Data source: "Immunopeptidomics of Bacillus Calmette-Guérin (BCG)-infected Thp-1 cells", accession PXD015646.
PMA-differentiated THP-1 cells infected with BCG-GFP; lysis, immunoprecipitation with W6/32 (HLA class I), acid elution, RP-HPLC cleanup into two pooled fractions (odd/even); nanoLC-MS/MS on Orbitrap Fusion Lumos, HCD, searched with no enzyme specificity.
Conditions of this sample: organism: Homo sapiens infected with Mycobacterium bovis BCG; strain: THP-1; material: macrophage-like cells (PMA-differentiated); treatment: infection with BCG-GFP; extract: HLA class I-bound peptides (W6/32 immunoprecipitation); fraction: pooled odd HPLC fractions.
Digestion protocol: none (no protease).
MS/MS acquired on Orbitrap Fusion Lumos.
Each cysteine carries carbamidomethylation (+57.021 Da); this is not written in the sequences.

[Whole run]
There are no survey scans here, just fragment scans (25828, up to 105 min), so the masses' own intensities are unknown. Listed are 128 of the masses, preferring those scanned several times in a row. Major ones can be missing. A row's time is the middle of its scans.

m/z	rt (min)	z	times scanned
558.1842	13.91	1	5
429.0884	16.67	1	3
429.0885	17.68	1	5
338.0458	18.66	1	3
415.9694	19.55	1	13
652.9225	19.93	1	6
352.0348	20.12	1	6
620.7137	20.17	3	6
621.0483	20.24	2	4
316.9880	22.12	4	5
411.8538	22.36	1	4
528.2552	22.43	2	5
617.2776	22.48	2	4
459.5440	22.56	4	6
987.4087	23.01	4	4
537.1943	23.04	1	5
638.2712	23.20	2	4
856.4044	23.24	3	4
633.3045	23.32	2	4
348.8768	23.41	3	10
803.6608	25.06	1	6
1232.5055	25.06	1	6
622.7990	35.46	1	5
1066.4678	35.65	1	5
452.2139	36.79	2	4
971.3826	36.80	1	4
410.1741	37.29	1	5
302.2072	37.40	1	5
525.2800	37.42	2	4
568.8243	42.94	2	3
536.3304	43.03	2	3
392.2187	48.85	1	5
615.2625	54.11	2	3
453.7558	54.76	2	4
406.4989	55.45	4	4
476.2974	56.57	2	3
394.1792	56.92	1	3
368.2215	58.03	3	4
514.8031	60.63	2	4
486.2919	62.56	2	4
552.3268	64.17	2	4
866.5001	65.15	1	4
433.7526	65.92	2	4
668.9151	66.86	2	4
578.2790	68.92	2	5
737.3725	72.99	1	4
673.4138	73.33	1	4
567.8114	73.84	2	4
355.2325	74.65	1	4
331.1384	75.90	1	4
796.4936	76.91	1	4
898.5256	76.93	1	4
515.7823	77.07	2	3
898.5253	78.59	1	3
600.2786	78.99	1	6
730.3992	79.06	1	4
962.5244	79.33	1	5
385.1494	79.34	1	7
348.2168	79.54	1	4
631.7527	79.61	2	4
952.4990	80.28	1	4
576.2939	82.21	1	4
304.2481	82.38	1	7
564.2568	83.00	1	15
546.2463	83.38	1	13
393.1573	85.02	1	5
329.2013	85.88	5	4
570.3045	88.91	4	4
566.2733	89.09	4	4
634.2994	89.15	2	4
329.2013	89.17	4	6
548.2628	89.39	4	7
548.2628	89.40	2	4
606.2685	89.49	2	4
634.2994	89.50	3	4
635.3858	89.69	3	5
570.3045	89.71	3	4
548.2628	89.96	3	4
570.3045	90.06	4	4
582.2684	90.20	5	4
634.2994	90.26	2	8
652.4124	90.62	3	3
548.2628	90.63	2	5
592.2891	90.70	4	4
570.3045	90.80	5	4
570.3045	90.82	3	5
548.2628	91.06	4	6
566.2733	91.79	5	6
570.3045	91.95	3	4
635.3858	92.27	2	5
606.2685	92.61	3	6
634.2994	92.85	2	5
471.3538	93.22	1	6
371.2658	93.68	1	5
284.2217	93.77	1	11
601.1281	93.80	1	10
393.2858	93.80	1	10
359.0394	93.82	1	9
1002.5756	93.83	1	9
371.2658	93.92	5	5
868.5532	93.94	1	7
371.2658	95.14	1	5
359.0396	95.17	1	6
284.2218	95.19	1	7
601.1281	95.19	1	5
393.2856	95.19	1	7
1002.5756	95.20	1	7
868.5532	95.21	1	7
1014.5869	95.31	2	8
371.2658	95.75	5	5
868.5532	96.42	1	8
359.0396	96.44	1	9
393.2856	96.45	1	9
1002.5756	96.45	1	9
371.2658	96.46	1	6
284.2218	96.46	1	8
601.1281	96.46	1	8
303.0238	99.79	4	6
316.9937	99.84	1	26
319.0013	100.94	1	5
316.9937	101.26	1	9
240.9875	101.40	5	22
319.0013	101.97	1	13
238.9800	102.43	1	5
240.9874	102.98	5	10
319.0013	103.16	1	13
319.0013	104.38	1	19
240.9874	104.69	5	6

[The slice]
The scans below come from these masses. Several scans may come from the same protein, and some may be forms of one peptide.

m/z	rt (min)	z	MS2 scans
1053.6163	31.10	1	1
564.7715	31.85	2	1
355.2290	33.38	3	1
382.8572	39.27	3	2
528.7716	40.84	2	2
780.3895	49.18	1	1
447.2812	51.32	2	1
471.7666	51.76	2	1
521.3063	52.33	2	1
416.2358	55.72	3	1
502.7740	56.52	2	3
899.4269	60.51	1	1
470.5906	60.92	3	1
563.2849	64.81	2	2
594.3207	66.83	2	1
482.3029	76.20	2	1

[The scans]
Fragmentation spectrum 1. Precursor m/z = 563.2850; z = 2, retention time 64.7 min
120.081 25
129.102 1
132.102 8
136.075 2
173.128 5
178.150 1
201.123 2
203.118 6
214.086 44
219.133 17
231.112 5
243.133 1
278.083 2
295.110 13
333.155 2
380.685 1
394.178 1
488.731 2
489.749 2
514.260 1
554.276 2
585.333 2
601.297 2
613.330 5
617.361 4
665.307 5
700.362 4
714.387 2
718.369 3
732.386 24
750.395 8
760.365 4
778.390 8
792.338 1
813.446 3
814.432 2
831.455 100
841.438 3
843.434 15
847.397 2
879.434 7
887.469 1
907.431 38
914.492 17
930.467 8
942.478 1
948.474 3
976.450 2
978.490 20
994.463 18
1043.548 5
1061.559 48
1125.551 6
Plausible peptides:
1) FM(ox)VDRLESL [99%]
Source protein: Maspardin (SPG21, Q9NZD8, Homo sapiens)
Peak annotations: 831.455: y7 | 907.431: b7 | 120.081: Imm-F | 732.386: y6 | 978.490: y8 | 994.463: b8 | 219.133: y2 | 914.492: y8-CH4SO | 843.434: b7-CH4SO | 295.110: b2 | 930.467: b8-CH4SO | 750.395: a6 | 778.390: b6 | 132.102: y1 | 879.434: a7 | 1125.551: parent | 231.112: b2-CH4SO | 665.307: b5 | 617.361: y5 | 813.446: y7-H2O | 976.450: b8-H2O | 714.387: b6-CH4SO | 554.276: parent-H2O(2+) | 814.432: y7-NH3 | 201.123: y2-H2O | 333.155: b5(2+) | 489.749: y8(2+) | 488.731: b8-H2O(2+) | 243.133: int. LE | 514.260: int. DRLE | 394.178: b3

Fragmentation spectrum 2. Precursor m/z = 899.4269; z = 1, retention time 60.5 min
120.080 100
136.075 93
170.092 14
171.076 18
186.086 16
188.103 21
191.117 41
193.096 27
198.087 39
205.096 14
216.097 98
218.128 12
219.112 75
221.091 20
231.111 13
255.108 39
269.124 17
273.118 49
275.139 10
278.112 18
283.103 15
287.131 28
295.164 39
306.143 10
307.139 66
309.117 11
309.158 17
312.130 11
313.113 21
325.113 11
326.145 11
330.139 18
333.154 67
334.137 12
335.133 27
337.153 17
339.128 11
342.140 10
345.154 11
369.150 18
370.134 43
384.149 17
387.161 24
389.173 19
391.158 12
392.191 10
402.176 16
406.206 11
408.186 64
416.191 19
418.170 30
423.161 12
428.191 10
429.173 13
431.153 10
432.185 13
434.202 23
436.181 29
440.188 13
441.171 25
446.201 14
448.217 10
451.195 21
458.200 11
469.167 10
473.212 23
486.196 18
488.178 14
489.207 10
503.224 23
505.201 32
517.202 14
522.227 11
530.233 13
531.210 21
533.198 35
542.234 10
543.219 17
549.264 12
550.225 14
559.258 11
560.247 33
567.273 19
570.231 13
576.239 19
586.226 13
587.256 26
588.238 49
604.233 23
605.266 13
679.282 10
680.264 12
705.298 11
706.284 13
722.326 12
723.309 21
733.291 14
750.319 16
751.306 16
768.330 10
Plausible peptides:
1) FANTGGGYL [99%]
Source protein: Schlafen family member 11 (SLFN11, Q7Z7L1, Homo sapiens)
Peak annotations: 120.080: Imm-F | 216.097: int. TGG | 136.075: Imm-Y | 219.112: b2 | 333.154: b3 | 273.118: int. NTG | 588.238: b7-NH3 | 191.117: a2 | 198.087: int. TGG-H2O | 295.164: y2 | 255.108: int. NTG-H2O | 287.131: int. ANT | 335.133: int. GGGY | 587.256: b7-H2O | 473.212: b5-H2O | 434.202: b4 | 416.191: b4-H2O | 567.273: y6 | 330.139: int. NTGG | 278.112: int. GGY | 269.124: int. ANT-H2O | 751.306: b8-NH3 | 750.319: b8-H2O | 605.266: b7 | 530.233: b6-H2O | 549.264: y6-H2O | 406.206: a4 | 768.330: b8

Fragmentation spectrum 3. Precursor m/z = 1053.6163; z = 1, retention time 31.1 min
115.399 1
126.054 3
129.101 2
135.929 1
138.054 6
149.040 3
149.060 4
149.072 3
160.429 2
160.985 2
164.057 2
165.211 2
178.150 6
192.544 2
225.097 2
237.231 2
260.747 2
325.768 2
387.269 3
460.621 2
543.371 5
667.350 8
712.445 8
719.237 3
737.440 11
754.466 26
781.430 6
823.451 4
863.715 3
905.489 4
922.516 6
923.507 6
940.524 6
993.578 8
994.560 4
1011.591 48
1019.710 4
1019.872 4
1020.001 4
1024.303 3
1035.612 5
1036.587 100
Plausible peptides:
1) VAEPNRRVL [99%]
Source protein: Leucine-rich repeat-containing protein 41 (LRRC41, Q15345, Homo sapiens)
Peak annotations: 1036.587: parent-NH3 | 754.466: y6 | 737.440: y6-NH3 | 667.350: b6 | 922.516: b8 | 543.371: y4 | 1035.612: parent-H2O | 905.489: b8-NH3 | 823.451: b7 | 387.269: y3

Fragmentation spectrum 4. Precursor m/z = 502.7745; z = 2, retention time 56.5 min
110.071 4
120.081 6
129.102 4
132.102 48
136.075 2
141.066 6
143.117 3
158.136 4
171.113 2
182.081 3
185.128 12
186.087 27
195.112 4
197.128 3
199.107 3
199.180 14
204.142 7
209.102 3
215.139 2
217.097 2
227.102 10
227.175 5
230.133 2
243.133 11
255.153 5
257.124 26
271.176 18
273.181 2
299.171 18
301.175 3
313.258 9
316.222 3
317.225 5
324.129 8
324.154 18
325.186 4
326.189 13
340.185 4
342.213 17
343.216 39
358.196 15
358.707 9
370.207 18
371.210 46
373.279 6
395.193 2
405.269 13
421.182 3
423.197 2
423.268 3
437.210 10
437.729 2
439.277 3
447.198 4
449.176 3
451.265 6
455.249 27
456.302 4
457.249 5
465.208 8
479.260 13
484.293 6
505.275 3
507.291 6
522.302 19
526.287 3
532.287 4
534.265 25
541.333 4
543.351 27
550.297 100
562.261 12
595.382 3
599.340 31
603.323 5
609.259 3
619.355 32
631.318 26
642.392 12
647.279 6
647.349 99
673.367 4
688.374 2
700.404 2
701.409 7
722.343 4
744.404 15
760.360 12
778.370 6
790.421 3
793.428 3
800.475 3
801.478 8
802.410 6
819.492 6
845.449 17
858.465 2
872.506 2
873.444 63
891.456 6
Plausible peptides:
1) LLDHAPPEI [99%]
Source protein: Diacylglycerol kinase zeta (DGKZ, Q13574, Homo sapiens)
Peak annotations: 550.297: b5 | 647.349: b6 | 873.444: b8 | 132.102: y1 | 619.355: a6 | 455.249: y4 | 522.302: a5 | 324.154: int. PPE | 845.449: a8 | 744.404: b7 | 358.196: y3 | 199.180: a2 | 479.260: b4 | 760.360: y7-H2O | 243.133: y2-H2O | 437.210: int. LDHA | 324.129: int. DHA | 451.265: a4 | 891.456: y8 | 778.370: y7 | 227.175: b2 | 340.185: y3-H2O | 532.287: b5-H2O | 110.071: Imm-H | 526.287: y5 | 421.182: int. DHAP | 395.193: int. APPE

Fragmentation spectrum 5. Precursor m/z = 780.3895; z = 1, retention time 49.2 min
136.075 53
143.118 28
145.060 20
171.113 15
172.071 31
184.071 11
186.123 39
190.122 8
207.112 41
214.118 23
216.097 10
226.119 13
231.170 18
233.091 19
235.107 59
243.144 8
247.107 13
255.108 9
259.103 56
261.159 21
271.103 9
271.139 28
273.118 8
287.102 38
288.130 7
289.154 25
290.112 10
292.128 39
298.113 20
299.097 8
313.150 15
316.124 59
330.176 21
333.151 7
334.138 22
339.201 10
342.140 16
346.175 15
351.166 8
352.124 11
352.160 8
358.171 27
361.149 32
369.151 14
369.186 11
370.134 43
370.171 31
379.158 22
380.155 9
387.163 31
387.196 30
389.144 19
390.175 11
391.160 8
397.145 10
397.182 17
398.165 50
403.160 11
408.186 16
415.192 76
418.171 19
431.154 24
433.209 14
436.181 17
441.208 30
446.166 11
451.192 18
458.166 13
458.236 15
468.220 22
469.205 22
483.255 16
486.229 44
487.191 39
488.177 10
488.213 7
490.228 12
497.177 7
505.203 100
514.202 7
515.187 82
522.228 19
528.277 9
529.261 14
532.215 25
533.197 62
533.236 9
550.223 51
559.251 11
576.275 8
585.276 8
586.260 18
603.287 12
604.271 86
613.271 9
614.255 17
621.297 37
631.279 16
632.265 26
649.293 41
Plausible peptides:
1) YAGSGNVL [90%]
Source protein: 26S proteasome non-ATPase regulatory subunit 2 (PSMD2, Q13200, Homo sapiens)
Peak annotations: 533.197: b6-NH3 | 235.107: b2 | 316.124: int. GSGN | 259.103: int. SGN | 136.075: Imm-Y | 550.223: b6 | 649.293: b7 | 207.112: a2 | 292.128: b3 | 621.297: a7 | 361.149: b4-H2O | 271.139: int. GNV | 358.171: int. SGNV | 632.265: b7-NH3 | 532.215: b6-H2O | 379.158: b4 | 522.228: a6 | 418.171: b5-H2O | 231.170: y2 | 436.181: b5 | 631.279: b7-H2O | 408.186: a5 | 529.261: y6-NH3 | 216.097: int. AGS | 528.277: y6-H2O | 351.166: a4 | 273.118: int. AGSG

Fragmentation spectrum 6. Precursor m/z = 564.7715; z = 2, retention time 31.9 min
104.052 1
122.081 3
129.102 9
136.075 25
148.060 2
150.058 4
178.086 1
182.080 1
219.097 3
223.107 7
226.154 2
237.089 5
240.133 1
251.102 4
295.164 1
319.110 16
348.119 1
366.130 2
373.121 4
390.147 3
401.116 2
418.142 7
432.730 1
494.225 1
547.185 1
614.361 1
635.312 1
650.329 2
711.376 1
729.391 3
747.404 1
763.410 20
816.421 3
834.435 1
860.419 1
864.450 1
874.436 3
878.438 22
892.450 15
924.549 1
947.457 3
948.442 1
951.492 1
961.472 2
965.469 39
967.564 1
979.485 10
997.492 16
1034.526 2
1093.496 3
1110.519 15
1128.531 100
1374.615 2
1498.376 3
Plausible peptides:
1) YSDLRKESM [99%]
Source protein: DNA replication licensing factor MCM2 (MCM2, P49736, Homo sapiens)
Peak annotations: 1128.531: parent | 965.469: y8 | 136.075: Imm-Y | 878.438: y7 | 763.410: b6 | 892.450: b7 | 979.485: b8 | 223.107: a2 | 237.089: y2 | 251.102: b2 | 150.058: y1 | 874.436: b7-H2O | 947.457: y8-H2O | 650.329: y5 | 366.130: b3 | 961.472: b8-H2O | 635.312: b5 | 494.225: y4 | 948.442: y8-NH3 | 860.419: y7-H2O | 951.492: a8 | 348.119: b3-H2O | 104.052: Imm-M | 864.450: a7

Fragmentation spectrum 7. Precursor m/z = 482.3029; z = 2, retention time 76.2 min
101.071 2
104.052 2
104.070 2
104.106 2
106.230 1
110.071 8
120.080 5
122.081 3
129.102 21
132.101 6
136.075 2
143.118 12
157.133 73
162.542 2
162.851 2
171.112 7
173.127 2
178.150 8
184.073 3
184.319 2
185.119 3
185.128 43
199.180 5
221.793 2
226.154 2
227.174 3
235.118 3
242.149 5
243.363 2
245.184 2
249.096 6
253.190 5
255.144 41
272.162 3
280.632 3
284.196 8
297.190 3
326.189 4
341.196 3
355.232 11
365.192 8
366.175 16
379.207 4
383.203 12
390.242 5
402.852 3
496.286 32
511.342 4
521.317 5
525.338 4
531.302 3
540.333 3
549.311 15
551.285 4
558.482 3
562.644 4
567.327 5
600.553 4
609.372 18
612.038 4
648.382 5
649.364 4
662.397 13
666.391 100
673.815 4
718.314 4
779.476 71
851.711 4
Plausible peptides: no peptide assigned

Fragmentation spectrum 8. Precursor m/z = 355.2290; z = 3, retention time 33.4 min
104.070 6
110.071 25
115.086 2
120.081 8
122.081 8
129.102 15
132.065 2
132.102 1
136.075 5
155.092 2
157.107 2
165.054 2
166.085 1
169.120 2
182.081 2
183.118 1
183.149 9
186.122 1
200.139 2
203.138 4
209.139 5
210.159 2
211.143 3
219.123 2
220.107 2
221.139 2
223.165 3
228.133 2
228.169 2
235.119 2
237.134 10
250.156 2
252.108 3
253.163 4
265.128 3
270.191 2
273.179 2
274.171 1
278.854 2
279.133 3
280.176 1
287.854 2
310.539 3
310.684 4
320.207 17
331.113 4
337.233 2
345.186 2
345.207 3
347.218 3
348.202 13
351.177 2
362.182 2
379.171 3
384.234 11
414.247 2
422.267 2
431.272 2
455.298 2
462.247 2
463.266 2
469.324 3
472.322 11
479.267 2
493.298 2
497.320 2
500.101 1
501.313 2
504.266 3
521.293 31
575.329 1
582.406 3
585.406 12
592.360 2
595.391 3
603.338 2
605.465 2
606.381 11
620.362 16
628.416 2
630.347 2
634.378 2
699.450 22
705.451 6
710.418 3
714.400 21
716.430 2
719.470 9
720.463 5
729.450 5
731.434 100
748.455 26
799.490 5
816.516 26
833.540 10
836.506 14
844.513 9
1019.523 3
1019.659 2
Plausible peptides:
1) KVHNLRILA [99%]
Source protein: Diacylglycerol kinase zeta (DGKZ, Q13574, Homo sapiens)
Peak annotations: 731.434: b6-NH3 | 521.293: int. HNLR | 748.455: b6 | 110.071: Imm-H | 699.450: y6 | 836.506: y7 | 348.202: b3-NH3 | 585.406: y5 | 472.322: y4 | 384.234: int. NLR | 237.134: int. VH | 844.513: b7-NH3 | 209.139: int. VH-CO | 720.463: a6 | 203.138: y2 | 211.143: b2-NH3 | 252.108: int. HN | 347.218: b3-H2O | 210.159: b2-H2O | 270.191: int. LR | 422.267: b7-H2O(2+) | 351.177: int. VHN | 462.247: b4-NH3 | 592.360: b5 | 228.133: int. NL | 200.139: int. NL-CO | 228.169: b2 | 455.298: y4-NH3 | 497.320: int. NLRI | 337.233: a3 | 431.272: b7(2+) | 479.267: b4 | 575.329: b5-NH3 | 183.118: b3(2+)

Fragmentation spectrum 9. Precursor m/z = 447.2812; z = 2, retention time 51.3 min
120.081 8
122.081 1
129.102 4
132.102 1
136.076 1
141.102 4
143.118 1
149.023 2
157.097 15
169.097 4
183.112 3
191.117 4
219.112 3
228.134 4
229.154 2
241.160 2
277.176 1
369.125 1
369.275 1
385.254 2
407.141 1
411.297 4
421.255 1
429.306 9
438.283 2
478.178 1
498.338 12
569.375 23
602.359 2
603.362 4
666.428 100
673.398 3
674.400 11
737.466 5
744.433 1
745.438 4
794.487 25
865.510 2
Plausible peptides:
1) VGAPALRPL [99%]
Source protein: CCAAT/enhancer-binding protein alpha (CEBPA, P49715, Homo sapiens)
Peak annotations: 666.428: y6 | 794.487: y8 | 569.375: y5 | 157.097: b2 | 498.338: y4 | 737.466: y7 | 745.438: b8-NH3 | 141.102: int. AP-CO | 169.097: int. AP | 228.134: b3 | 129.102: a2 | 385.254: y3 | 438.283: int. PALR | 241.160: y4-NH3(2+) | 229.154: y2 | 132.102: y1

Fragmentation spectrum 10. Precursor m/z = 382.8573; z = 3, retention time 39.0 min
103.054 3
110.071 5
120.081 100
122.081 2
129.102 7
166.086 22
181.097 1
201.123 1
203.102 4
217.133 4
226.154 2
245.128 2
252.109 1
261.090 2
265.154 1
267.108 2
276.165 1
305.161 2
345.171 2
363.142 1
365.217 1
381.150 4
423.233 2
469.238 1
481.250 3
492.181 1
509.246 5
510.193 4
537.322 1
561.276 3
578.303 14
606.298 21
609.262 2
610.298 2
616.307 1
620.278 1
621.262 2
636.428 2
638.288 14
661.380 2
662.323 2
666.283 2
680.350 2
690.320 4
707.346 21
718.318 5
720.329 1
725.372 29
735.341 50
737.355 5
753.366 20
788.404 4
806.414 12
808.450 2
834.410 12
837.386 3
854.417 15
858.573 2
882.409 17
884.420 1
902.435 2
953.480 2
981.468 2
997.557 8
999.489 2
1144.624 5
Plausible peptides:
1) FPKENHEVF [99%]
Source protein: Rho GTPase-activating protein 35 (ARHGAP35, Q9NRY4, Homo sapiens)
Peak annotations: 120.081: Imm-F | 735.341: int. PKENHE | 725.372: a6 | 166.086: y1 | 606.298: int. PKENH | 753.366: b6 | 882.409: b7 | 854.417: a7 | 509.246: int. KENH | 110.071: Imm-H | 510.193: int. ENHE | 381.150: int. ENH | 217.133: a2 | 245.128: b2 | 999.489: y8 | 902.435: y7 | 981.468: b8 | 953.480: a8 | 363.142: int. ENH-H2O | 616.307: b5 | 265.154: y2 | 884.420: y7-H2O | 469.238: int. PKEN

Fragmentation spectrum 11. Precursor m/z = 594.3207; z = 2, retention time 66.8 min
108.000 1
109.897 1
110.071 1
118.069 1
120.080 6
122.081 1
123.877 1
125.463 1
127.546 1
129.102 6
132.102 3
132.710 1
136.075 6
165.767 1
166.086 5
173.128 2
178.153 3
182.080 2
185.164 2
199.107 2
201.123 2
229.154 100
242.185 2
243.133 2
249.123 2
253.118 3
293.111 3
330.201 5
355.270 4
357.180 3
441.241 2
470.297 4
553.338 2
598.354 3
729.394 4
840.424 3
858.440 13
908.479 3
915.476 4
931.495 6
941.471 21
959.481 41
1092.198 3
Plausible peptides:
1) KLLDQMETPL [99%]
Source protein: Cathepsin G (CTSG, P08311, Homo sapiens)
Peak annotations: 229.154: y2 | 959.481: b8 | 941.471: b8-H2O | 858.440: b7 | 330.201: y3 | 729.394: b6 | 470.297: b4 | 355.270: b3 | 598.354: b5 | 840.424: b7-H2O | 132.102: y1 | 242.185: b2 | 199.107: int. TP

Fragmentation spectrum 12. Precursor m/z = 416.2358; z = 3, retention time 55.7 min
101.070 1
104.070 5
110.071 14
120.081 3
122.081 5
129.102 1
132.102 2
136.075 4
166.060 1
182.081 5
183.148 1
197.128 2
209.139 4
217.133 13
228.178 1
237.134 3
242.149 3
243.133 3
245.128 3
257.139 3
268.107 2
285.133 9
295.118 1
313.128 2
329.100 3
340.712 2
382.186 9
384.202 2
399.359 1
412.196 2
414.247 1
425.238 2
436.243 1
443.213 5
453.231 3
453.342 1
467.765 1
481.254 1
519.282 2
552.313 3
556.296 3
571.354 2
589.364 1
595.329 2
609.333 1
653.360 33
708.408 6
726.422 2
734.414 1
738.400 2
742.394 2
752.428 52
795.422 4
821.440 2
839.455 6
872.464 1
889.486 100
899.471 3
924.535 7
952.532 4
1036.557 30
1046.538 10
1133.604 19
Plausible peptides:
1) LPFHVTRTLY [99%]
Source protein: P2Y purinoceptor 2 (P2RY2, P41231, Homo sapiens)
Peak annotations: 889.486: y7 | 752.428: y6 | 653.360: y5 | 1036.557: y8 | 1133.604: y9 | 110.071: Imm-H | 217.133: int. PF-CO | 382.186: int. PFH | 285.133: int. FH | 924.535: a8 | 182.081: y1 | 952.532: b8 | 136.075: Imm-Y | 209.139: int. HV-CO | 237.134: int. HV | 245.128: int. PF | 552.313: y4 | 120.081: Imm-F | 257.139: int. FH-CO | 738.400: int. PFHVTR | 384.202: int. FHV | 872.464: y7-NH3 | 481.254: int. PFHV | 183.148: a2 | 734.414: y6-H2O | 467.765: b8-H2O(2+) | 436.243: y7-H2O(2+)

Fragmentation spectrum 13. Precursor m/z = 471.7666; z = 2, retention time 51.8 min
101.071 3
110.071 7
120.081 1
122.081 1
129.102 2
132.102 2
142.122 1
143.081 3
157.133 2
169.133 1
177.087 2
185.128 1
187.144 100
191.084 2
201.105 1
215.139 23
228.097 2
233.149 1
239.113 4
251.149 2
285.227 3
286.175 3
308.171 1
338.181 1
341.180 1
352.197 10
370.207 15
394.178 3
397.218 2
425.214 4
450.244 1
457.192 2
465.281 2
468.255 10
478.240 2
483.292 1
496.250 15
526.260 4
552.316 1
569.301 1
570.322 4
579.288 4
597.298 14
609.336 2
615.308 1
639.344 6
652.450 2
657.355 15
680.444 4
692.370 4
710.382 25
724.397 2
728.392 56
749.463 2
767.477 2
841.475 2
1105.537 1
Plausible peptides:
1) TLASSLHTL [99%]
Source protein: Leucine-rich repeat-containing protein 41 (LRRC41, Q15345, Homo sapiens)
Peak annotations: 187.144: a2 | 728.392: y7 | 710.382: b7 | 215.139: b2 | 657.355: y6 | 370.207: y3 | 352.197: y3-H2O | 110.071: Imm-H | 639.344: y6-H2O | 692.370: b7-H2O | 570.322: y5 | 239.113: int. HT | 425.214: int. SSLH | 286.175: b3 | 841.475: y8 | 465.281: y4-H2O | 157.133: int. LA-CO | 251.149: int. LH | 132.102: y1 | 483.292: y4 | 233.149: y2 | 552.316: y5-H2O | 185.128: int. LA | 338.181: int. SLH

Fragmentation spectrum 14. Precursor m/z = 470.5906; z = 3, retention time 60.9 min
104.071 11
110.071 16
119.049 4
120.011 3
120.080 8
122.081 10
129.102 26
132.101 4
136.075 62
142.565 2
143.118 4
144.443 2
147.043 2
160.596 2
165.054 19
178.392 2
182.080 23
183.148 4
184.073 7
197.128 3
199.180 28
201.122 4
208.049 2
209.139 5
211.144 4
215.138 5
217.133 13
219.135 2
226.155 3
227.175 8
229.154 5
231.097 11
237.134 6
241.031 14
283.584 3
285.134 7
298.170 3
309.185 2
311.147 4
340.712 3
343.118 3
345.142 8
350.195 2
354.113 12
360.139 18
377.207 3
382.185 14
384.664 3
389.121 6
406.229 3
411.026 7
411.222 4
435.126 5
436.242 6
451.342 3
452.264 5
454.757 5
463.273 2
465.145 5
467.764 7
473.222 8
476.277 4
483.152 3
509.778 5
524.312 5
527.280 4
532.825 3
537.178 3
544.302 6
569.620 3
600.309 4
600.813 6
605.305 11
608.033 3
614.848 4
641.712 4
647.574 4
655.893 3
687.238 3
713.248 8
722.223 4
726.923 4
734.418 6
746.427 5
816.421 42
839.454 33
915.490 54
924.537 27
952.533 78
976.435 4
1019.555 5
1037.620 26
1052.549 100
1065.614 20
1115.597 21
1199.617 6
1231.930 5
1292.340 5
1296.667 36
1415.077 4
Compared with scan 12, this peptide measures about 163.06 Da heavier. The peaks in common include scan 12's b8 and y1. Moved by the same mass: that scan's y5 to 816.421 (y6 here), y6 to 915.490 (y7 here), y7 to 1052.549 (y8 here), y8 to 1199.617 (y9 here), y9 to 1296.667 (y10 here).
Plausible peptides:
1) LPFHVTRTLYY [99%]
Source protein: P2Y purinoceptor 2 (P2RY2, P41231, Homo sapiens)
Peak annotations: 1052.549: y8 | 952.533: b8 | 136.075: Imm-Y | 915.490: y7 | 816.421: y6 | 1296.667: y10 | 924.537: a8 | 1037.620: a9 | 182.080: y1 | 1065.614: b9 | 110.071: Imm-H | 382.185: int. PFH | 120.080: Imm-F | 345.142: y2 | 285.134: int. FH | 467.764: b8-H2O(2+) | 1199.617: y9 | 237.134: int. HV | 215.138: int. TL | 209.139: int. HV-CO | 524.312: b9-H2O(2+) | 614.848: b10(2+) | 183.148: a2 | 201.122: int. VT | 600.309: y9(2+) | 211.144: b2 | 197.128: int. TL-H2O

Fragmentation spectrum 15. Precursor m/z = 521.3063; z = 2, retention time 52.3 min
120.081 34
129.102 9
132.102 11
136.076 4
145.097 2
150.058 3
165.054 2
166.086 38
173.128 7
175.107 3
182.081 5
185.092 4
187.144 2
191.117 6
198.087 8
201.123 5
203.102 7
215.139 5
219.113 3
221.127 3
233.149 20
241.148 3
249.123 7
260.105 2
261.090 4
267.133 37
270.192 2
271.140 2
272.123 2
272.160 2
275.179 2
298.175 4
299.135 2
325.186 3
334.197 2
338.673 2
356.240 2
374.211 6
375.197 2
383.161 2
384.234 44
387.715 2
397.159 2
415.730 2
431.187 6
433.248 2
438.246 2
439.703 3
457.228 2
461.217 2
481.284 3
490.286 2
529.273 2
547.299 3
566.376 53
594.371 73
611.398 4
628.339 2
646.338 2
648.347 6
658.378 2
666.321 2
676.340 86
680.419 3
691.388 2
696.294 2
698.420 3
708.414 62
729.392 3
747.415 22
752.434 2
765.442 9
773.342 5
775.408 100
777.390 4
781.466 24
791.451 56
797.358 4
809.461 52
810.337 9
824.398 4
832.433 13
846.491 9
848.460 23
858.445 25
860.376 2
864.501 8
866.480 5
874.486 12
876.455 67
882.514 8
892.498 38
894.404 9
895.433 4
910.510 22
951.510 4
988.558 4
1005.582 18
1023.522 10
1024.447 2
Plausible peptides:
1) RLNPINTTL [99%]
Source protein: Protein NDRG3 (NDRG3, Q9UGV2, Homo sapiens)
Peak annotations: 594.371: b5 | 708.414: b6 | 791.451: b7-H2O | 566.376: a5 | 809.461: b7 | 384.234: b3 | 892.498: b8-H2O | 781.466: a7 | 910.510: b8 | 233.149: y2 | 132.102: y1 | 882.514: a8 | 215.139: y2-H2O | 481.284: b4 | 680.419: a6 | 325.186: int. LNP | 241.148: b4(2+) | 356.240: a3 | 658.378: y6 | 334.197: y3 | 691.388: b6-NH3 | 270.192: b2

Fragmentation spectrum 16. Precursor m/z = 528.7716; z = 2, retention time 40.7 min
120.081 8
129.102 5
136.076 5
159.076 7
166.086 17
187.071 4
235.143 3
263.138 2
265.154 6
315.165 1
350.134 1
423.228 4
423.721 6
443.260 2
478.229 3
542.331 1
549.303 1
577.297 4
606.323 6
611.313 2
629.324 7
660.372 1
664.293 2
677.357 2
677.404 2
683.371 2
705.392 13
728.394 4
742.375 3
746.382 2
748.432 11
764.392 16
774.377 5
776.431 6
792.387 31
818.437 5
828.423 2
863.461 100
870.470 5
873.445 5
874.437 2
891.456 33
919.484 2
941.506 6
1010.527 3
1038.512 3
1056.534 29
Plausible peptides:
1) DAKKGEYVF [99%]
Source protein: Helicase MOV-10 (MOV10, Q9HCE1, Homo sapiens)
Peak annotations: 863.461: a8 | 891.456: b8 | 792.387: b7 | 1056.534: parent | 166.086: y1 | 764.392: a7 | 120.081: Imm-F | 159.076: a2 | 629.324: b6 | 265.154: y2 | 941.506: y8 | 136.076: Imm-Y | 774.377: b7-H2O | 870.470: y7 | 873.445: b8-H2O | 187.071: b2 | 742.375: y6 | 478.229: int. KGEY | 443.260: b4 | 874.437: b8-NH3 | 611.313: b6-H2O | 315.165: b3 | 350.134: int. GEY

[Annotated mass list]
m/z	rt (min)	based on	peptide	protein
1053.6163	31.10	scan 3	VAEPNRRVL	LRRC41
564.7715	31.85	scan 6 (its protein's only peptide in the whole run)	YSDLRKESM	MCM2 (rests on one peptide)
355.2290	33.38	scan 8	KVHNLRILA	DGKZ
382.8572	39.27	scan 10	FPKENHEVF	ARHGAP35
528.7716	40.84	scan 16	DAKKGEYVF	MOV10
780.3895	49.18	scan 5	YAGSGNVL	PSMD2
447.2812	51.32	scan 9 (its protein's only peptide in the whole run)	VGAPALRPL	CEBPA (rests on one peptide)
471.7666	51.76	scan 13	TLASSLHTL	LRRC41
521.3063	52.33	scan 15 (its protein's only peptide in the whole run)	RLNPINTTL	NDRG3 (rests on one peptide)
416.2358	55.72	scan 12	LPFHVTRTLY	P2RY2
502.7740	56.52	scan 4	LLDHAPPEI	DGKZ
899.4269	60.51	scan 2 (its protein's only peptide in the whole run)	FANTGGGYL	SLFN11 (rests on one peptide)
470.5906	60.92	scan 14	LPFHVTRTLYY	P2RY2
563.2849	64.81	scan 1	FM(ox)VDRLESL	SPG21
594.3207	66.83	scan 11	KLLDQMETPL	CTSG
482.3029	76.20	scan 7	unknown	-

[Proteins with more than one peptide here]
- Scans 3 and 13: 2 peptides of Leucine-rich repeat-containing protein 41 (LRRC41, Q15345, Homo sapiens). These scans cover residues 180-188 and 190-198 of its 812 residues.
- Scans 4 and 8: 2 peptides of Diacylglycerol kinase zeta (DGKZ, Q13574, Homo sapiens). These scans cover residues 342-350 and 842-850 of its 928 residues.
- Scans 12 and 14: 2 peptides of P2Y purinoceptor 2 (P2RY2, P41231, Homo sapiens). These scans cover residues 259-269 of its 377 residues.